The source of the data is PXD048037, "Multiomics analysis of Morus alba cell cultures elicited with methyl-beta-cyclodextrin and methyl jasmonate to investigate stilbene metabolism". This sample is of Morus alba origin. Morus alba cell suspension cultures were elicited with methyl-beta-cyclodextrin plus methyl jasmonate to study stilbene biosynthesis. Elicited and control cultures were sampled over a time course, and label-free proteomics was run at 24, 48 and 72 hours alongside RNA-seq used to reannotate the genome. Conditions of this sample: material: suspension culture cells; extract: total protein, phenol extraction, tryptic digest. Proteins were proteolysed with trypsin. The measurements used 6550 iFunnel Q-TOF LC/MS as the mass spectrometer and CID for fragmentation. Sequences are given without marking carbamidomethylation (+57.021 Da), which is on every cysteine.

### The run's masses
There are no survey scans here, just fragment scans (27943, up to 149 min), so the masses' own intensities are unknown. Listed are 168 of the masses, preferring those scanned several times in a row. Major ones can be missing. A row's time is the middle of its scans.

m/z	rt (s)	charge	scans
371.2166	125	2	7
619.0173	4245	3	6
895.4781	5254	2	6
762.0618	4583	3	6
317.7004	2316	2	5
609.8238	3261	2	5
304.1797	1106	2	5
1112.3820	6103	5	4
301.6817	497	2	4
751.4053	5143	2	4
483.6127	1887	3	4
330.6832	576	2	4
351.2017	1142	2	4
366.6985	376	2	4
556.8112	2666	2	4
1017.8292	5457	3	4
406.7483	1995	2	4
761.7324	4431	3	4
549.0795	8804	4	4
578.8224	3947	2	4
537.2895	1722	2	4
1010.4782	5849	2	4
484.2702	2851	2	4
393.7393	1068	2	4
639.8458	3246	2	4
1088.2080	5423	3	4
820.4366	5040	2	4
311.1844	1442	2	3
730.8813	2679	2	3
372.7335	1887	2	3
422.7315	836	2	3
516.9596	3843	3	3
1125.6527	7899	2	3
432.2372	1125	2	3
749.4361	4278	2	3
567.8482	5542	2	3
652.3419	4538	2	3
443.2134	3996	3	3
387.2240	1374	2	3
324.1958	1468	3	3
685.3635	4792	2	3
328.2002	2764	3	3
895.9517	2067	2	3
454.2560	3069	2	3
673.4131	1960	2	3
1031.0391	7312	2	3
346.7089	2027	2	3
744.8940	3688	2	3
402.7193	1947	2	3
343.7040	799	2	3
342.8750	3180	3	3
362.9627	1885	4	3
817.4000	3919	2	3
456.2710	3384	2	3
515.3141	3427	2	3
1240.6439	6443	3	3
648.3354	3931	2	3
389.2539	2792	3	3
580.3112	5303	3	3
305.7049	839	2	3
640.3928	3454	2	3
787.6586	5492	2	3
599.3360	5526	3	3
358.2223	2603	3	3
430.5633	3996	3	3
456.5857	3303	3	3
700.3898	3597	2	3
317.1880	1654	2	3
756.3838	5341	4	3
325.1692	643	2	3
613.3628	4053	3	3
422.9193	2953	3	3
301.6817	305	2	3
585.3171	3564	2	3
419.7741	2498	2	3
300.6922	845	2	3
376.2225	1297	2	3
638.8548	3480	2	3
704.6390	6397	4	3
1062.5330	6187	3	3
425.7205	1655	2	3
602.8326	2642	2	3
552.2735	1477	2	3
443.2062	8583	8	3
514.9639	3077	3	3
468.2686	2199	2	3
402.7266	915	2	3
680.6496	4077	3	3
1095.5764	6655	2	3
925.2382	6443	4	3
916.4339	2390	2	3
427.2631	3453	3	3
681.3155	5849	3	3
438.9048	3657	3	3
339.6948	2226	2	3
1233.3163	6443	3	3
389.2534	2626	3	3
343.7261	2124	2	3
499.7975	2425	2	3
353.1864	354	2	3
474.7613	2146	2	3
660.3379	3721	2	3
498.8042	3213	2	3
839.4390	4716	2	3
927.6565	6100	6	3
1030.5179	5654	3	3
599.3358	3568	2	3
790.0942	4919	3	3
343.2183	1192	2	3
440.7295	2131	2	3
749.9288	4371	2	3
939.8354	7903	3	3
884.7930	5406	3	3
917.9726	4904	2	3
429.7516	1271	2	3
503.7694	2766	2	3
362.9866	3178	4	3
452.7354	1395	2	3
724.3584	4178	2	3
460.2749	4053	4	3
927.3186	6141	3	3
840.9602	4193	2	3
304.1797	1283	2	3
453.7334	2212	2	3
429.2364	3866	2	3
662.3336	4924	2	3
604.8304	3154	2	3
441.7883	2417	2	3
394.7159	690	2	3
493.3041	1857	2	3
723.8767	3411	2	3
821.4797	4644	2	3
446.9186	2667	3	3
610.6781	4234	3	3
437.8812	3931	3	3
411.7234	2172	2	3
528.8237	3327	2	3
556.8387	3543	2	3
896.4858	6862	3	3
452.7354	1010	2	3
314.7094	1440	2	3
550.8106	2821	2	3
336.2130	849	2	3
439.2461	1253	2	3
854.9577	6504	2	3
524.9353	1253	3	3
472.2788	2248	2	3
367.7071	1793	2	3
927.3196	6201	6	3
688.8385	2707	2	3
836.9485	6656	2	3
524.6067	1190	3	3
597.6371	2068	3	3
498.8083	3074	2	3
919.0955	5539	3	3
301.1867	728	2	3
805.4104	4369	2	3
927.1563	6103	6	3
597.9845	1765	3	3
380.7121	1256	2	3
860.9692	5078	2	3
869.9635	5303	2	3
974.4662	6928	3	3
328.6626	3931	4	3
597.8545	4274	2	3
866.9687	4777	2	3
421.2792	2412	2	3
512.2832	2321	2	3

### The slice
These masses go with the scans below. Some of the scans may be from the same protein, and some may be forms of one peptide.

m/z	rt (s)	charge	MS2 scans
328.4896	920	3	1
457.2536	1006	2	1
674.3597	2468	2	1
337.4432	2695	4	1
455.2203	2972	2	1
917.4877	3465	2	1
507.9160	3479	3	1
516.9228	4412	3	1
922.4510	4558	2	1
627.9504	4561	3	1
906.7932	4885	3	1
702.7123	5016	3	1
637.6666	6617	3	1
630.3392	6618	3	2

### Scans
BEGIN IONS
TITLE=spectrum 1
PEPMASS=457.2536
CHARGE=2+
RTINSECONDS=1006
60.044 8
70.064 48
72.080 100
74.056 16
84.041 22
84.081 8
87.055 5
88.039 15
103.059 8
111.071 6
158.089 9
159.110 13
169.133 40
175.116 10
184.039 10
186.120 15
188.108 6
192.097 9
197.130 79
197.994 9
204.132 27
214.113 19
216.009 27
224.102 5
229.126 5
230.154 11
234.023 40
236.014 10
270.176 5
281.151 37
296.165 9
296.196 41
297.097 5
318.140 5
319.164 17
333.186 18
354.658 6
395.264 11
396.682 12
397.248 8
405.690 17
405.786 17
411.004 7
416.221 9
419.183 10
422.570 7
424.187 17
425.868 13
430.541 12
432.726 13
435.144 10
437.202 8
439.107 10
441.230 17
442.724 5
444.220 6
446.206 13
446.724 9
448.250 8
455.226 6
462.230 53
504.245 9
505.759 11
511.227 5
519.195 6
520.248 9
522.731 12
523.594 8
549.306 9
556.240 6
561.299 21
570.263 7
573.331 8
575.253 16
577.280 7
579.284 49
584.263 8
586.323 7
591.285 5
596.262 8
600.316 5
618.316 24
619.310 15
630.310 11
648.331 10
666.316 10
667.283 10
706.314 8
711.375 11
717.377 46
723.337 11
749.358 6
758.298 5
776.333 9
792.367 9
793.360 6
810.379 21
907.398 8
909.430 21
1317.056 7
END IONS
Top hit: PVVVAEDGK (probable)
Source protein: Adenosine kinase (L484_013051, W9SI26, Morus notabilis)
Assigned peaks: 70.064 is P immonium, 72.080 is V immonium, 84.081 is K-NH3 immonium, 88.039 is D immonium, 169.133 is a2, 197.130 is b2, 204.132 is y2, 296.196 is b3, 319.164 is y3, 395.264 is b4, 448.250 is prec-H2O++, 618.316 is y6, 717.377 is y7

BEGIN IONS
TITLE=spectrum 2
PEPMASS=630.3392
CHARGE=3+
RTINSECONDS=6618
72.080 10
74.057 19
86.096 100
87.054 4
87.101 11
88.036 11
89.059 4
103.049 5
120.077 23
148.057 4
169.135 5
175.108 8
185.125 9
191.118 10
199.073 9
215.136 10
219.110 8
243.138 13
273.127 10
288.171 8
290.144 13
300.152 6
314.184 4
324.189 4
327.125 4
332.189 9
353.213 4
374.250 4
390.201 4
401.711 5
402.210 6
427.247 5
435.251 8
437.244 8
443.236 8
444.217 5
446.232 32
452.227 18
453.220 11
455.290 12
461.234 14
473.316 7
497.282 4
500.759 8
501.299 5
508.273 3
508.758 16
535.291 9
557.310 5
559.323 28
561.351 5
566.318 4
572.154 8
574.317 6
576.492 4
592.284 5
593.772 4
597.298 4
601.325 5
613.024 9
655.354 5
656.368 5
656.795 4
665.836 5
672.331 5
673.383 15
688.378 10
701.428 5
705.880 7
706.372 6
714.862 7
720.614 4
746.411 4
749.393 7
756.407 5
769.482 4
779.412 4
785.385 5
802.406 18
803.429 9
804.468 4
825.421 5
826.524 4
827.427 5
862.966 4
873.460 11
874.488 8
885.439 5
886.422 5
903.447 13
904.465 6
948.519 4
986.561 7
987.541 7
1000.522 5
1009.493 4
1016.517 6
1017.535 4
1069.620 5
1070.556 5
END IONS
Top hit: FALEIVEAITNEIGVDR (secure)
Source protein: Putative 12-oxophytodienoate reductase 11 (L484_014299, W9S0R4, Morus notabilis)
Assigned peaks: 72.080 is V immonium, 86.096 is L/I immonium, 87.054 is N immonium, 120.077 is F immonium, 191.118 is a2, 215.136 is int(IT), 219.110 is b2, 290.144 is y2, 300.152 is int(VEA), 314.184 is b3-H2O, 332.189 is b3, 401.711 is y7++, 402.210 is y7++ isotope, 443.236 is b4-H2O, 446.232 is y4, 452.227 is y8++, 461.234 is b4, 508.758 is y9++, 535.291 is y10-H2O++, 559.323 is y5, 574.317 is b5, 673.383 is b6, 705.880 is y13-H2O++, 706.372 is y13-NH3++, 779.412 is y14++, 785.385 is y7-NH3, 802.406 is y7, 827.427 is y15-NH3++, 862.966 is y16-NH3++, 873.460 is b8, 885.439 is y8-H2O, 886.422 is y8-NH3, 903.447 is y8, 986.561 is b9, 1016.517 is y9, 1070.556 is y10-NH3

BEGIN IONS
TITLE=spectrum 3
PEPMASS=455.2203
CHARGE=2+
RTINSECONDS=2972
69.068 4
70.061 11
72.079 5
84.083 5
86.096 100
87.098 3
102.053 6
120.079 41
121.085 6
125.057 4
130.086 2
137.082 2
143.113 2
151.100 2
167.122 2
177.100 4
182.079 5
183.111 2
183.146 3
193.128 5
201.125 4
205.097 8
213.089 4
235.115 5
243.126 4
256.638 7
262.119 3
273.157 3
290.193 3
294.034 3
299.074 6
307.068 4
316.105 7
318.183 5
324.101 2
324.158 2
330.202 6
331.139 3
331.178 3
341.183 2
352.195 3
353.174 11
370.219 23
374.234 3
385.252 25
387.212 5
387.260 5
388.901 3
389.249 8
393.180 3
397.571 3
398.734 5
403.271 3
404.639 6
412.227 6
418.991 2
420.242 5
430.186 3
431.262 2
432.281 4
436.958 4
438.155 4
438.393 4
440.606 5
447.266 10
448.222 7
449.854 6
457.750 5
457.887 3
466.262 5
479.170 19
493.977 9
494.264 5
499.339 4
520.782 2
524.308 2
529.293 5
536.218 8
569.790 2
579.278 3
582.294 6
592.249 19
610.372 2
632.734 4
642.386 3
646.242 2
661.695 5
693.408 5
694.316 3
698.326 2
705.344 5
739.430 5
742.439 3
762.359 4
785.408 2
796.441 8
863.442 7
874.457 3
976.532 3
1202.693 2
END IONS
Top hit: FGILYCH (probable)
Source protein: Putative 12-oxophytodienoate reductase 11 (L484_014299, W9S0R4, Morus notabilis)
Assigned peaks: 86.096 is L/I immonium, 87.098 is L/I immonium isotope, 120.079 is F immonium, 177.100 is a2, 205.097 is b2, 316.105 is y2, 318.183 is b3, 353.174 is y5++, 403.271 is a4, 431.262 is b4, 479.170 is y3, 592.249 is y4, 705.344 is y5, 762.359 is y6

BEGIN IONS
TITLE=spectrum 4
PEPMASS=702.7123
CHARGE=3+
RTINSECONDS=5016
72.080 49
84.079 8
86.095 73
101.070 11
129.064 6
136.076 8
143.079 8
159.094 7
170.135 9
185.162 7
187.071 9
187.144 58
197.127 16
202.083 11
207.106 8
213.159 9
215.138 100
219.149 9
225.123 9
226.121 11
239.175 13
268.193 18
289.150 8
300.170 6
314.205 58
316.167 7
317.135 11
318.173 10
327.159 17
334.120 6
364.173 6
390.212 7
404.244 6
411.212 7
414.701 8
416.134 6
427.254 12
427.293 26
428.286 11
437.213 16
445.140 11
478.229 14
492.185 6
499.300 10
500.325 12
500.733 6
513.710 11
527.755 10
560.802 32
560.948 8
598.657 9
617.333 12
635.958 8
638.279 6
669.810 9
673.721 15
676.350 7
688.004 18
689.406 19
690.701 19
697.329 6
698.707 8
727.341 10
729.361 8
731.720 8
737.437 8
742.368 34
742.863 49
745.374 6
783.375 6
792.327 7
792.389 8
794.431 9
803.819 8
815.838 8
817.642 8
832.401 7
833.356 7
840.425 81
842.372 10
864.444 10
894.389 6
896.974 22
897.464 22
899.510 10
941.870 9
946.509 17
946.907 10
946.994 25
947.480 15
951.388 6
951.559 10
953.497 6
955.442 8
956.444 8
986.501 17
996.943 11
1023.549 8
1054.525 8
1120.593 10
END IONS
Top hit: VAQWM(+15.99)LQIPGATGYIGSIGK (favoured)
Source protein: Adenosine kinase (L484_013051, W9SI26, Morus notabilis), if the peptide is right
Assigned peaks: 72.080 is V immonium, 86.095 is L/I immonium, 101.070 is Q immonium, 136.076 is Y immonium, 159.094 is W immonium, 404.244 is y4, 560.802 is y12++, 617.333 is y13++, 745.374 is b6, 794.431 is y8, 986.501 is b8, 1023.549 is y11, 1120.593 is y12

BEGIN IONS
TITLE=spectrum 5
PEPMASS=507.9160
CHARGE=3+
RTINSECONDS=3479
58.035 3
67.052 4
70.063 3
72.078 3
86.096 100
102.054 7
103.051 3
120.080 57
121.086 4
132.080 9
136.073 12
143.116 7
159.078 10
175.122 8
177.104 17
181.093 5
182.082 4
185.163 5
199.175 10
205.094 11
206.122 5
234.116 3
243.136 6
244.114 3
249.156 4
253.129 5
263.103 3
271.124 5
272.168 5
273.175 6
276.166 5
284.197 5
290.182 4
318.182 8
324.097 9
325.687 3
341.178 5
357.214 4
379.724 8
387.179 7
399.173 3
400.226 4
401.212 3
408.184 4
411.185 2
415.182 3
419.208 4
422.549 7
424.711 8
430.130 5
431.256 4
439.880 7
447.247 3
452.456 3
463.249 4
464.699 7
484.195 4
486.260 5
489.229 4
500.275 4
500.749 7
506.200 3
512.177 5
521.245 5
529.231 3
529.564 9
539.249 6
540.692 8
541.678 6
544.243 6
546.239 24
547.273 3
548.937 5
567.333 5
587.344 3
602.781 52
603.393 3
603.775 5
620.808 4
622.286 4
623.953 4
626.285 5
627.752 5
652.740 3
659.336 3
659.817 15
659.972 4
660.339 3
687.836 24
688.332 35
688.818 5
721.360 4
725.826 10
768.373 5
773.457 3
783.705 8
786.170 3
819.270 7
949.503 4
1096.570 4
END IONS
Against scan 3, this peptide measures about 612.30 Da heavier. Recurring here: scan 3's b2 and b3. Shifted by that mass, divided by the ion's charge: scan 3's y5++ to 659.336 (y10++ here).
Top hit: FGILYCHMVEPR (secure)
Source protein: Putative 12-oxophytodienoate reductase 11 (L484_014299, W9S0R4, Morus notabilis)
Assigned peaks: 70.063 is P immonium, 72.078 is V immonium, 86.096 is L/I immonium, 102.054 is E immonium, 120.080 is F immonium, 136.073 is Y immonium, 175.122 is y1, 177.104 is a2, 205.094 is b2, 272.168 is y2, 284.197 is int(GIL), 290.182 is a3, 318.182 is b3, 324.097 is int(YC), 401.212 is y3, 500.275 is y4, 546.239 is y8++, 602.781 is y9++, 659.336 is y10++, 687.836 is y11++, 688.332 is y11++ isotope, 768.373 is y6

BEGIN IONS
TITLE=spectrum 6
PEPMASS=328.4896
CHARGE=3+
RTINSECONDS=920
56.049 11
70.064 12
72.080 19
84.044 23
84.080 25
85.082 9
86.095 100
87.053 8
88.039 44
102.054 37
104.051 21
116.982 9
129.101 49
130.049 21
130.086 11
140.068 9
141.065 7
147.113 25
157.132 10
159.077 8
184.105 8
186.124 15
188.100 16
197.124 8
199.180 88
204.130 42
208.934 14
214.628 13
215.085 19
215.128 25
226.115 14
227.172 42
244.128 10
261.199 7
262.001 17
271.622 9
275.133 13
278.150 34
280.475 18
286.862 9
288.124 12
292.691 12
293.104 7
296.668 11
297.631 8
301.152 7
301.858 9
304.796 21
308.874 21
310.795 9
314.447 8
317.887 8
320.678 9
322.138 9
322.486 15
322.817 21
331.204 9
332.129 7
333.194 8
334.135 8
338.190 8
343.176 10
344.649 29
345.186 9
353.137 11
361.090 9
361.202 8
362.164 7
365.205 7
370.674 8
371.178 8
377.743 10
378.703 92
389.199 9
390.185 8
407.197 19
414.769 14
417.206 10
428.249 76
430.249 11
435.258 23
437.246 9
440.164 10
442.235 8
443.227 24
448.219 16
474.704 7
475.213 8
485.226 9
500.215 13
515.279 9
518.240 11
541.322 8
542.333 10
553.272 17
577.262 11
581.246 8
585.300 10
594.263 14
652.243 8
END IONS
Top hit: DKFGEEMK (secure)
Source protein: Adenosine kinase (L484_013051, W9SI26, Morus notabilis)
Assigned peaks: 84.044 is E-H2O immonium, 84.080 is K-NH3 immonium, 88.039 is a1, 102.054 is E immonium, 104.051 is M immonium, 129.101 is y1-H2O, 130.086 is y1-NH3, 147.113 is y1, 226.115 is b2-H2O, 244.128 is b2, 278.150 is y2, 288.124 is y5-H2O++, 322.486 is prec-H2O+++, 322.817 is prec-NH3+++, 344.649 is b6-H2O++, 370.674 is y6++, 407.197 is y3, 448.219 is b4, 577.262 is b5

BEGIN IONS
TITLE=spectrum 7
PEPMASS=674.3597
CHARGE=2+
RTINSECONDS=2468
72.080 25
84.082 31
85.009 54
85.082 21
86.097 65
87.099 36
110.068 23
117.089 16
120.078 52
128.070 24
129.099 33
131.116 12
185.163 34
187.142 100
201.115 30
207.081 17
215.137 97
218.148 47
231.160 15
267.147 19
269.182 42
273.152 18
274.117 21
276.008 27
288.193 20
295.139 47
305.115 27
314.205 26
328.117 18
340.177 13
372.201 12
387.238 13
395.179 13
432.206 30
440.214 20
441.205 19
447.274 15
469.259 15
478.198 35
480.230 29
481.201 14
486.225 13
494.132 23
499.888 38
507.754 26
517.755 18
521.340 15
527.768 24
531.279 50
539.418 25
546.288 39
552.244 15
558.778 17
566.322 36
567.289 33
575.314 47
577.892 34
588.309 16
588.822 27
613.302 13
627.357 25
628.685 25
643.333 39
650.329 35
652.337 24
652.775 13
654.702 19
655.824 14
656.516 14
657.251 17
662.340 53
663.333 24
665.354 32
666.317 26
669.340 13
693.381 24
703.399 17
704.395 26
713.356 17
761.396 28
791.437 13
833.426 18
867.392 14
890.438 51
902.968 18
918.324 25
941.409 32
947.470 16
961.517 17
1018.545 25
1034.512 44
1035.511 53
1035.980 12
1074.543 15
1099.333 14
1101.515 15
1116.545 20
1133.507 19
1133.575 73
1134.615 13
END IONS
Top hit: TIVSNESSEIIR (probable)
Source protein: GST C-terminal domain-containing protein (L484_018481, W9S3H2, Morus notabilis)
Assigned peaks: 72.080 is V immonium, 86.097 is L/I immonium, 187.142 is a2, 215.137 is b2, 314.205 is b3, 517.755 is y9++, 558.778 is y10-NH3++, 567.289 is y10++, 665.354 is prec-H2O++, 704.395 is y6, 833.426 is y7, 947.470 is y8, 1034.512 is y9, 1035.511 is y9 isotope, 1116.545 is y10-NH3, 1133.575 is y10

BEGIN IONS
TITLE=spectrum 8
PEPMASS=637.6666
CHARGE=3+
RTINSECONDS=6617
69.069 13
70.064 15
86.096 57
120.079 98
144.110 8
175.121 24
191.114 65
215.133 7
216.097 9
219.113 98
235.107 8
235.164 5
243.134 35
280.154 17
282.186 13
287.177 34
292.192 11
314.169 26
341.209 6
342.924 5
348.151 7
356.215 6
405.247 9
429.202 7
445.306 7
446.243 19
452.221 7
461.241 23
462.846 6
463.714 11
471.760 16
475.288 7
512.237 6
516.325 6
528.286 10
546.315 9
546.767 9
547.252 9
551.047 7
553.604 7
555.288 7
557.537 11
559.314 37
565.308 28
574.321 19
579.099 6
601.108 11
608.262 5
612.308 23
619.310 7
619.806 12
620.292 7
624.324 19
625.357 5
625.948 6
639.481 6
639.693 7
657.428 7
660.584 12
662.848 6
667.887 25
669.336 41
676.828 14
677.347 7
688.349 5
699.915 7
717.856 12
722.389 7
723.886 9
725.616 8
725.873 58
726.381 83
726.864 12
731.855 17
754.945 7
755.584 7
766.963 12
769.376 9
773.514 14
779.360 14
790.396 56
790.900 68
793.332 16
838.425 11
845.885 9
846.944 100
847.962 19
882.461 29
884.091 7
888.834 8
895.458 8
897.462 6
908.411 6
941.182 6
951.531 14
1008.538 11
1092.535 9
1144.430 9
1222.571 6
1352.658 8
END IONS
Relative to scan 2, the neutral mass is about 21.98 Da heavier. The peaks in common include that scan's b2, b4, b5, y4 and y5. Shifted by that mass, divided by the ion's charge: that scan's b8 to 895.458, b9 to 1008.538, y14++ to 790.396.
Top hit: FALEIVEAITNEIGVDR with a sodium ion in place of a proton (+21.982 Da) (unlocalised) (probable)
Source protein: Putative 12-oxophytodienoate reductase 11 (L484_014299, W9S0R4, Morus notabilis)
Assigned peaks: 86.096 is L/I immonium, 120.079 is F immonium, 175.121 is y1, 216.097 is int(TN), 219.113 is b2, 243.134 is int(LE), 314.169 is int(ALE), 429.202 is y4-NH3, 446.243 is y4, 461.241 is b4, 559.314 is y5, 574.321 is b5, 619.806 is y11++, 669.336 is y12++, 688.349 is y6, 725.873 is y13++, 726.381 is y13++ isotope, 790.396 is y14++, 790.900 is y14++ isotope, 838.425 is y15-NH3++, 846.944 is y15++, 882.461 is y16++, 895.458 is b8, 1008.538 is b9, 1352.658 is b12

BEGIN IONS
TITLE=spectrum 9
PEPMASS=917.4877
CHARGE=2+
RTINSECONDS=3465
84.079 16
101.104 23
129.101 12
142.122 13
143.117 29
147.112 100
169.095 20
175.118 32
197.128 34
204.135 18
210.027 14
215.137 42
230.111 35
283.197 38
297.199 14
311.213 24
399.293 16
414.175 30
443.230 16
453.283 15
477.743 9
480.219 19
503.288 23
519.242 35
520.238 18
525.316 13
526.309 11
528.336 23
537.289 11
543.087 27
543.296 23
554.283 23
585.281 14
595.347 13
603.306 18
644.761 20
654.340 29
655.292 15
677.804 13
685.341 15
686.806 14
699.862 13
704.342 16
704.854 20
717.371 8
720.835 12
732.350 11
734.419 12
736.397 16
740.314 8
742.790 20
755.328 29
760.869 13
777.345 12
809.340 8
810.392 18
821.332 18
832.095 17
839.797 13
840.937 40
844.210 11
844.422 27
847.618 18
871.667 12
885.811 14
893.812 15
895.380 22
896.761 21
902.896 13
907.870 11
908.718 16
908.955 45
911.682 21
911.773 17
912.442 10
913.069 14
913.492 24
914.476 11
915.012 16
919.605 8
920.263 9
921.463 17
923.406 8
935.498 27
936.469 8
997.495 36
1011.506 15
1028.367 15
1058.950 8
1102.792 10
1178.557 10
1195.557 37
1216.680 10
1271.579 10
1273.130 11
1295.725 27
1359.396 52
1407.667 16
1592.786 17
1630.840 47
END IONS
Top hit: ITVITQGADPVVVAEDGK plus a sodium ion in place of a proton (+21.982 Da), site not determined (probable)
Source protein: Adenosine kinase (L484_013051, W9SI26, Morus notabilis)
Assigned peaks: 129.101 is y1-H2O, 147.112 is y1, 197.128 is b2-H2O, 204.135 is y2, 215.137 is b2, 519.242 is y5, 528.336 is b5, 704.342 is y14++, 717.371 is y7, 760.869 is y15++, 908.955 is prec-NH3++, 913.492 is y9, 921.463 is b9, 1178.557 is y12, 1407.667 is y14, 1630.840 is b16

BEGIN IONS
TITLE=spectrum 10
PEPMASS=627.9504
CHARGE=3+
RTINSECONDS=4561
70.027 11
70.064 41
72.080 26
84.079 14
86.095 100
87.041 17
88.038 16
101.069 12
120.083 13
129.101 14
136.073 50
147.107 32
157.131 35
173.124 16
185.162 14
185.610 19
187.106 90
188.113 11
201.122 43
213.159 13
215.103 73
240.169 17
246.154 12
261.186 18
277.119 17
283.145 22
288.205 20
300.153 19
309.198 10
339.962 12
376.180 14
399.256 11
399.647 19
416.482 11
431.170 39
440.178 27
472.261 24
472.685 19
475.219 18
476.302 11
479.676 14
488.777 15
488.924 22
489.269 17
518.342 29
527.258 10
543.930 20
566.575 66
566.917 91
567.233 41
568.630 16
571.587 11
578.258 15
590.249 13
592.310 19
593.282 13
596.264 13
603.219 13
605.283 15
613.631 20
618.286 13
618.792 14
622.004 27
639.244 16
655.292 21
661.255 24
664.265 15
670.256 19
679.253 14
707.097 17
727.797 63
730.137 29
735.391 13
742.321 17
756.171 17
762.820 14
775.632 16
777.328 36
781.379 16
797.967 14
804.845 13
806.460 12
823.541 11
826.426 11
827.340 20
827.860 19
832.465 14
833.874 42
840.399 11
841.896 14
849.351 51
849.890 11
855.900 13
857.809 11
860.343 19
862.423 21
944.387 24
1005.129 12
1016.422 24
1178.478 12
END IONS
Top hit: ALPYVDYVFGNETEAR + a calcium ion in place of two protons (+37.947 Da) (site open) (outside chance); or DVLVEFYAPWCGHCK isolated at M+1 (outside chance)
Different peptides fit this precursor.
Source protein: Adenosine kinase (L484_013051, W9SI26, Morus notabilis), if the peptide is right
Assigned peaks for the first candidate: 70.064 is P immonium, 72.080 is V immonium, 86.095 is L/I immonium, 136.073 is Y immonium, 157.131 is a2, 246.154 is y2, 605.283 is y5, 849.351 is y14++, 860.343 is b7

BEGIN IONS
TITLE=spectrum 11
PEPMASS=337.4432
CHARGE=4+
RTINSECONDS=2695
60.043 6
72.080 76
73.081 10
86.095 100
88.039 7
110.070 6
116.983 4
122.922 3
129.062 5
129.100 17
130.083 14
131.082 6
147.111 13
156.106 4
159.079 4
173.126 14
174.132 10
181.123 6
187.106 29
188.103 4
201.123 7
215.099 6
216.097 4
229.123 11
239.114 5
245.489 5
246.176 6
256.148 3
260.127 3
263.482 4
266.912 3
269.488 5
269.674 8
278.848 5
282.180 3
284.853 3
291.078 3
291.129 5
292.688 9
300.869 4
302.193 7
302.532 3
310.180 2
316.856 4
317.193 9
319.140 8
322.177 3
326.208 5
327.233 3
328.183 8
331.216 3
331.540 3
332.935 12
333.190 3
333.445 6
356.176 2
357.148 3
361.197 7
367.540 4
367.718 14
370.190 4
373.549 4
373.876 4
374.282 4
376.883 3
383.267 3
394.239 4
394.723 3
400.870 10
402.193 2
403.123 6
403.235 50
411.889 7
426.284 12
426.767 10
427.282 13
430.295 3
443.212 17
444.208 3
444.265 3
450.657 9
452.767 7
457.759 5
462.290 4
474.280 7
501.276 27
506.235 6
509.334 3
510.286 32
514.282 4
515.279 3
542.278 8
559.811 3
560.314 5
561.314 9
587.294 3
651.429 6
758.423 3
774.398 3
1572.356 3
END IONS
Top hit: LDVDVATHIHVK (secure)
Source protein: ACT domain-containing protein ACR (L484_018358, W9QRG0, Morus notabilis)
Assigned peaks: 72.080 is V immonium, 86.095 is L/I immonium, 88.039 is D immonium, 110.070 is H immonium, 130.083 is y1-NH3, 147.111 is y1, 201.123 is a2, 229.123 is b2, 239.114 is int(TH), 246.176 is y2, 310.180 is b3-H2O, 317.193 is y5++, 328.183 is b3, 332.935 is prec-H2O++++, 333.190 is prec-NH3++++, 367.718 is y6++, 373.549 is y10+++, 394.239 is y7-H2O++, 394.723 is y7-NH3++, 403.235 is y7++, 411.889 is y11+++, 443.212 is b4, 444.265 is y8-NH3++, 452.767 is y8++, 501.276 is y9-H2O++, 510.286 is y9++, 514.282 is a5, 542.278 is b5, 559.811 is y10++

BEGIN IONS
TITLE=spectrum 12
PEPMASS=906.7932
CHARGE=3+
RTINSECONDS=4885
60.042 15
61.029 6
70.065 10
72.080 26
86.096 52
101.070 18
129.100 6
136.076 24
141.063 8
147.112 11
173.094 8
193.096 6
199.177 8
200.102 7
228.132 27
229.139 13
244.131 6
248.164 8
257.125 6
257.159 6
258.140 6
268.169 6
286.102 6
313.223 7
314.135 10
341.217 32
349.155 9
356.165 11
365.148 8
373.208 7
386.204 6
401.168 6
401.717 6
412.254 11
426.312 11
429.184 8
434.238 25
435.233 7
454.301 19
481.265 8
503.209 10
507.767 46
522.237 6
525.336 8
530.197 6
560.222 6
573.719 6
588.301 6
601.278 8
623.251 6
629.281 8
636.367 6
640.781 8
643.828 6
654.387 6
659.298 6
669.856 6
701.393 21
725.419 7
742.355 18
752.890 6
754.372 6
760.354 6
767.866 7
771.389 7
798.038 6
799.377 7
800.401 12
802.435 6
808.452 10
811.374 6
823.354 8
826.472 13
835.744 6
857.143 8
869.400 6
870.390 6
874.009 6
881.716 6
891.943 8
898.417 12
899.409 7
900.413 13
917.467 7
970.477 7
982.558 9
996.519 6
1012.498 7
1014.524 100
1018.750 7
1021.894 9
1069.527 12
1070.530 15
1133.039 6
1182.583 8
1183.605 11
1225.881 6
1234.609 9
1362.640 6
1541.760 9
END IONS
Top hit: GGLLIAEATGVSDTAQGYPDTPGIWTK (secure)
Source protein: Putative 12-oxophytodienoate reductase 11 (L484_014299, W9S0R4, Morus notabilis)
Assigned peaks: 70.065 is P immonium, 72.080 is V immonium, 86.096 is L/I immonium, 101.070 is Q immonium, 129.100 is y1-H2O, 136.076 is Y immonium, 147.112 is y1, 200.102 is int(AQ), 228.132 is b3, 248.164 is y2, 257.125 is int(AQG), 313.223 is a4, 314.135 is int(PDT), 341.217 is b4, 434.238 is y3, 454.301 is b5, 507.767 is y9++, 525.336 is b6, 636.367 is b7-H2O, 654.387 is b7, 701.393 is y6, 725.419 is b8, 767.866 is y14++, 802.435 is y7, 808.452 is b9-H2O, 826.472 is b9, 917.467 is y8, 982.558 is b11, 996.519 is y9-H2O, 1014.524 is y9, 1133.039 is y22++, 1234.609 is y11, 1541.760 is b17

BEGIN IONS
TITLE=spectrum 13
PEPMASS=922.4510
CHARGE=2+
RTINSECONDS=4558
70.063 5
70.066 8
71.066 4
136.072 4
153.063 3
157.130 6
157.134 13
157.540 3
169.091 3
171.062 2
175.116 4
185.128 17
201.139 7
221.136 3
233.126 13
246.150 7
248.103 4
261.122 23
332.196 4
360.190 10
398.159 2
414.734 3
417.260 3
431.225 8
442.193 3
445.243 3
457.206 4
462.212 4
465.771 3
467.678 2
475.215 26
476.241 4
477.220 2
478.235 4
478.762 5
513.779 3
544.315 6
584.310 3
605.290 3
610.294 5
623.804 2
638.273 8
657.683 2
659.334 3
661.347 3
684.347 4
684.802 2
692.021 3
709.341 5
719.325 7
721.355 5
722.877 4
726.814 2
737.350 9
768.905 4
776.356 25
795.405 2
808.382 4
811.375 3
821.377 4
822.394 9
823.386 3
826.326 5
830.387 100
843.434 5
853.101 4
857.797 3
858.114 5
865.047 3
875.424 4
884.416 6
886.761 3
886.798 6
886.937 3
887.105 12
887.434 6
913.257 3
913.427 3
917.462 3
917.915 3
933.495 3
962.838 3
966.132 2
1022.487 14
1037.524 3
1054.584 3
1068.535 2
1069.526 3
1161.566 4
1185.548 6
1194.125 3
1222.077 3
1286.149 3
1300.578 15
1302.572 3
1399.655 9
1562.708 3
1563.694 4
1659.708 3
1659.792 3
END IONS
Top hit: ALPYVDYVFGNETEAR (secure)
Source protein: Adenosine kinase (L484_013051, W9SI26, Morus notabilis)
Assigned peaks: 70.066 is P immonium, 157.134 is a2, 175.116 is y1, 185.128 is b2, 233.126 is int(PY-CO), 261.122 is int(PY), 360.190 is int(PYV), 445.243 is b4, 462.212 is y8++, 475.215 is int(PYVD), 476.241 is y4, 544.315 is b5, 605.290 is y5, 659.334 is b6, 719.325 is y6, 737.350 is int(PYVDYV), 776.356 is y7, 821.377 is y14-H2O++, 822.394 is b7, 830.387 is y14++, 886.937 is y15++, 887.434 is y15++ isotope, 913.427 is prec-H2O++, 1022.487 is y9, 1068.535 is b9, 1185.548 is y10, 1300.578 is y11, 1399.655 is y12, 1562.708 is y13, 1659.792 is y14

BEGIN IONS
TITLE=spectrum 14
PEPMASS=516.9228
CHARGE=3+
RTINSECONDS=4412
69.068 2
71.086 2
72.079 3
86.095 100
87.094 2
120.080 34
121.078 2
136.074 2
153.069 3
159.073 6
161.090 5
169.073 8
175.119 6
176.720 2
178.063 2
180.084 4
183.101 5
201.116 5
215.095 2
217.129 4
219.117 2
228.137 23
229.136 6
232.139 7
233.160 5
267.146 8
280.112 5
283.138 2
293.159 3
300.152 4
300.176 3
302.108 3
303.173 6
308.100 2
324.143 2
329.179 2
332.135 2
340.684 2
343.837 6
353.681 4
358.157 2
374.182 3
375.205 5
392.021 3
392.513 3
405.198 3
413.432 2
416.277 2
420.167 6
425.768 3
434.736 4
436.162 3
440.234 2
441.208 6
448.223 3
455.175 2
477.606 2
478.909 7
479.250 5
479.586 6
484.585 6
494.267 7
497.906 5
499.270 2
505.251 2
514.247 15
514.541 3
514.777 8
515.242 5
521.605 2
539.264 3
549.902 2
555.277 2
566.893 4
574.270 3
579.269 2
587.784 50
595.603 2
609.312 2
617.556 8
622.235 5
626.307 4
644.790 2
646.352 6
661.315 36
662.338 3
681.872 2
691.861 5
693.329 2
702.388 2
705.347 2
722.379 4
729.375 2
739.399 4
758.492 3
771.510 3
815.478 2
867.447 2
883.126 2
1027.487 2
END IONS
Top hit: GGIFFCQIWHAGR (secure)
Source protein: a variant or close relative of Putative 12-oxophytodienoate reductase 11 (L484_014299, W9S0R4, Morus notabilis)
Assigned peaks: 86.095 is L/I immonium, 120.080 is F immonium, 175.119 is y1, 228.137 is b3, 232.139 is y2, 303.173 is y3, 324.143 is int(WH), 375.205 is b4, 436.162 is int(FCQ), 440.234 is y4, 455.175 is int(FFC), 478.909 is y11+++, 514.247 is y8++, 579.269 is y9-NH3++, 587.784 is y9++, 626.307 is y5, 661.315 is y10++, 722.379 is y6-NH3, 739.399 is y6, 867.447 is y7, 1027.487 is y8

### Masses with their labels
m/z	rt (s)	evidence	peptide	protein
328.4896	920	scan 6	DKFGEEMK	Adenosine kinase (W9SI26)
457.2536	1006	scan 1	PVVVAEDGK	Adenosine kinase (W9SI26)
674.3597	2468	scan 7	TIVSNESSEIIR	GST C-terminal domain-containing protein (W9S3H2)
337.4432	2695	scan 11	LDVDVATHIHVK	ACT domain-containing protein ACR (W9QRG0)
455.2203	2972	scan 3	FGILYCH	Putative 12-oxophytodienoate reductase 11 (W9S0R4)
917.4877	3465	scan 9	ITVITQGADPVVVAEDGK and a sodium ion in place of a proton (+21.982 Da), position not fixed by the fragments	Adenosine kinase (W9SI26)
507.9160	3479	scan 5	FGILYCHMVEPR	Putative 12-oxophytodienoate reductase 11 (W9S0R4)
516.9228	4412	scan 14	GGIFFCQIWHAGR	a variant or close relative of Putative 12-oxophytodienoate reductase 11 (W9S0R4)
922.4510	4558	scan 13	ALPYVDYVFGNETEAR	Adenosine kinase (W9SI26)
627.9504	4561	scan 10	ALPYVDYVFGNETEAR + a calcium ion in place of two protons (+37.947 Da) (site open) (only a guess)	Adenosine kinase (W9SI26), if the peptide is right
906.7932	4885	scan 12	GGLLIAEATGVSDTAQGYPDTPGIWTK	Putative 12-oxophytodienoate reductase 11 (W9S0R4)
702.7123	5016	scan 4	VAQWM(+15.99)LQIPGATGYIGSIGK (uncertain)	Adenosine kinase (W9SI26), if the peptide is right
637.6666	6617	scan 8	FALEIVEAITNEIGVDR, carrying a sodium ion in place of a proton (+21.982 Da) at an undetermined site	Putative 12-oxophytodienoate reductase 11 (W9S0R4)
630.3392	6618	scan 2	FALEIVEAITNEIGVDR	Putative 12-oxophytodienoate reductase 11 (W9S0R4)

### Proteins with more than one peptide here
- Scans 1, 6, 9 and 13: 4 peptides of Adenosine kinase (L484_013051, W9SI26, Morus notabilis). These scans cover residues 90-97, 209-224 and 257-274 of its 341 residues. Scans 4 and 10 may belong here too.
- Scans 2, 3, 5, 8, 12 and 14: 5 peptides of Putative 12-oxophytodienoate reductase 11 (L484_014299, W9S0R4, Morus notabilis) or of its close relatives.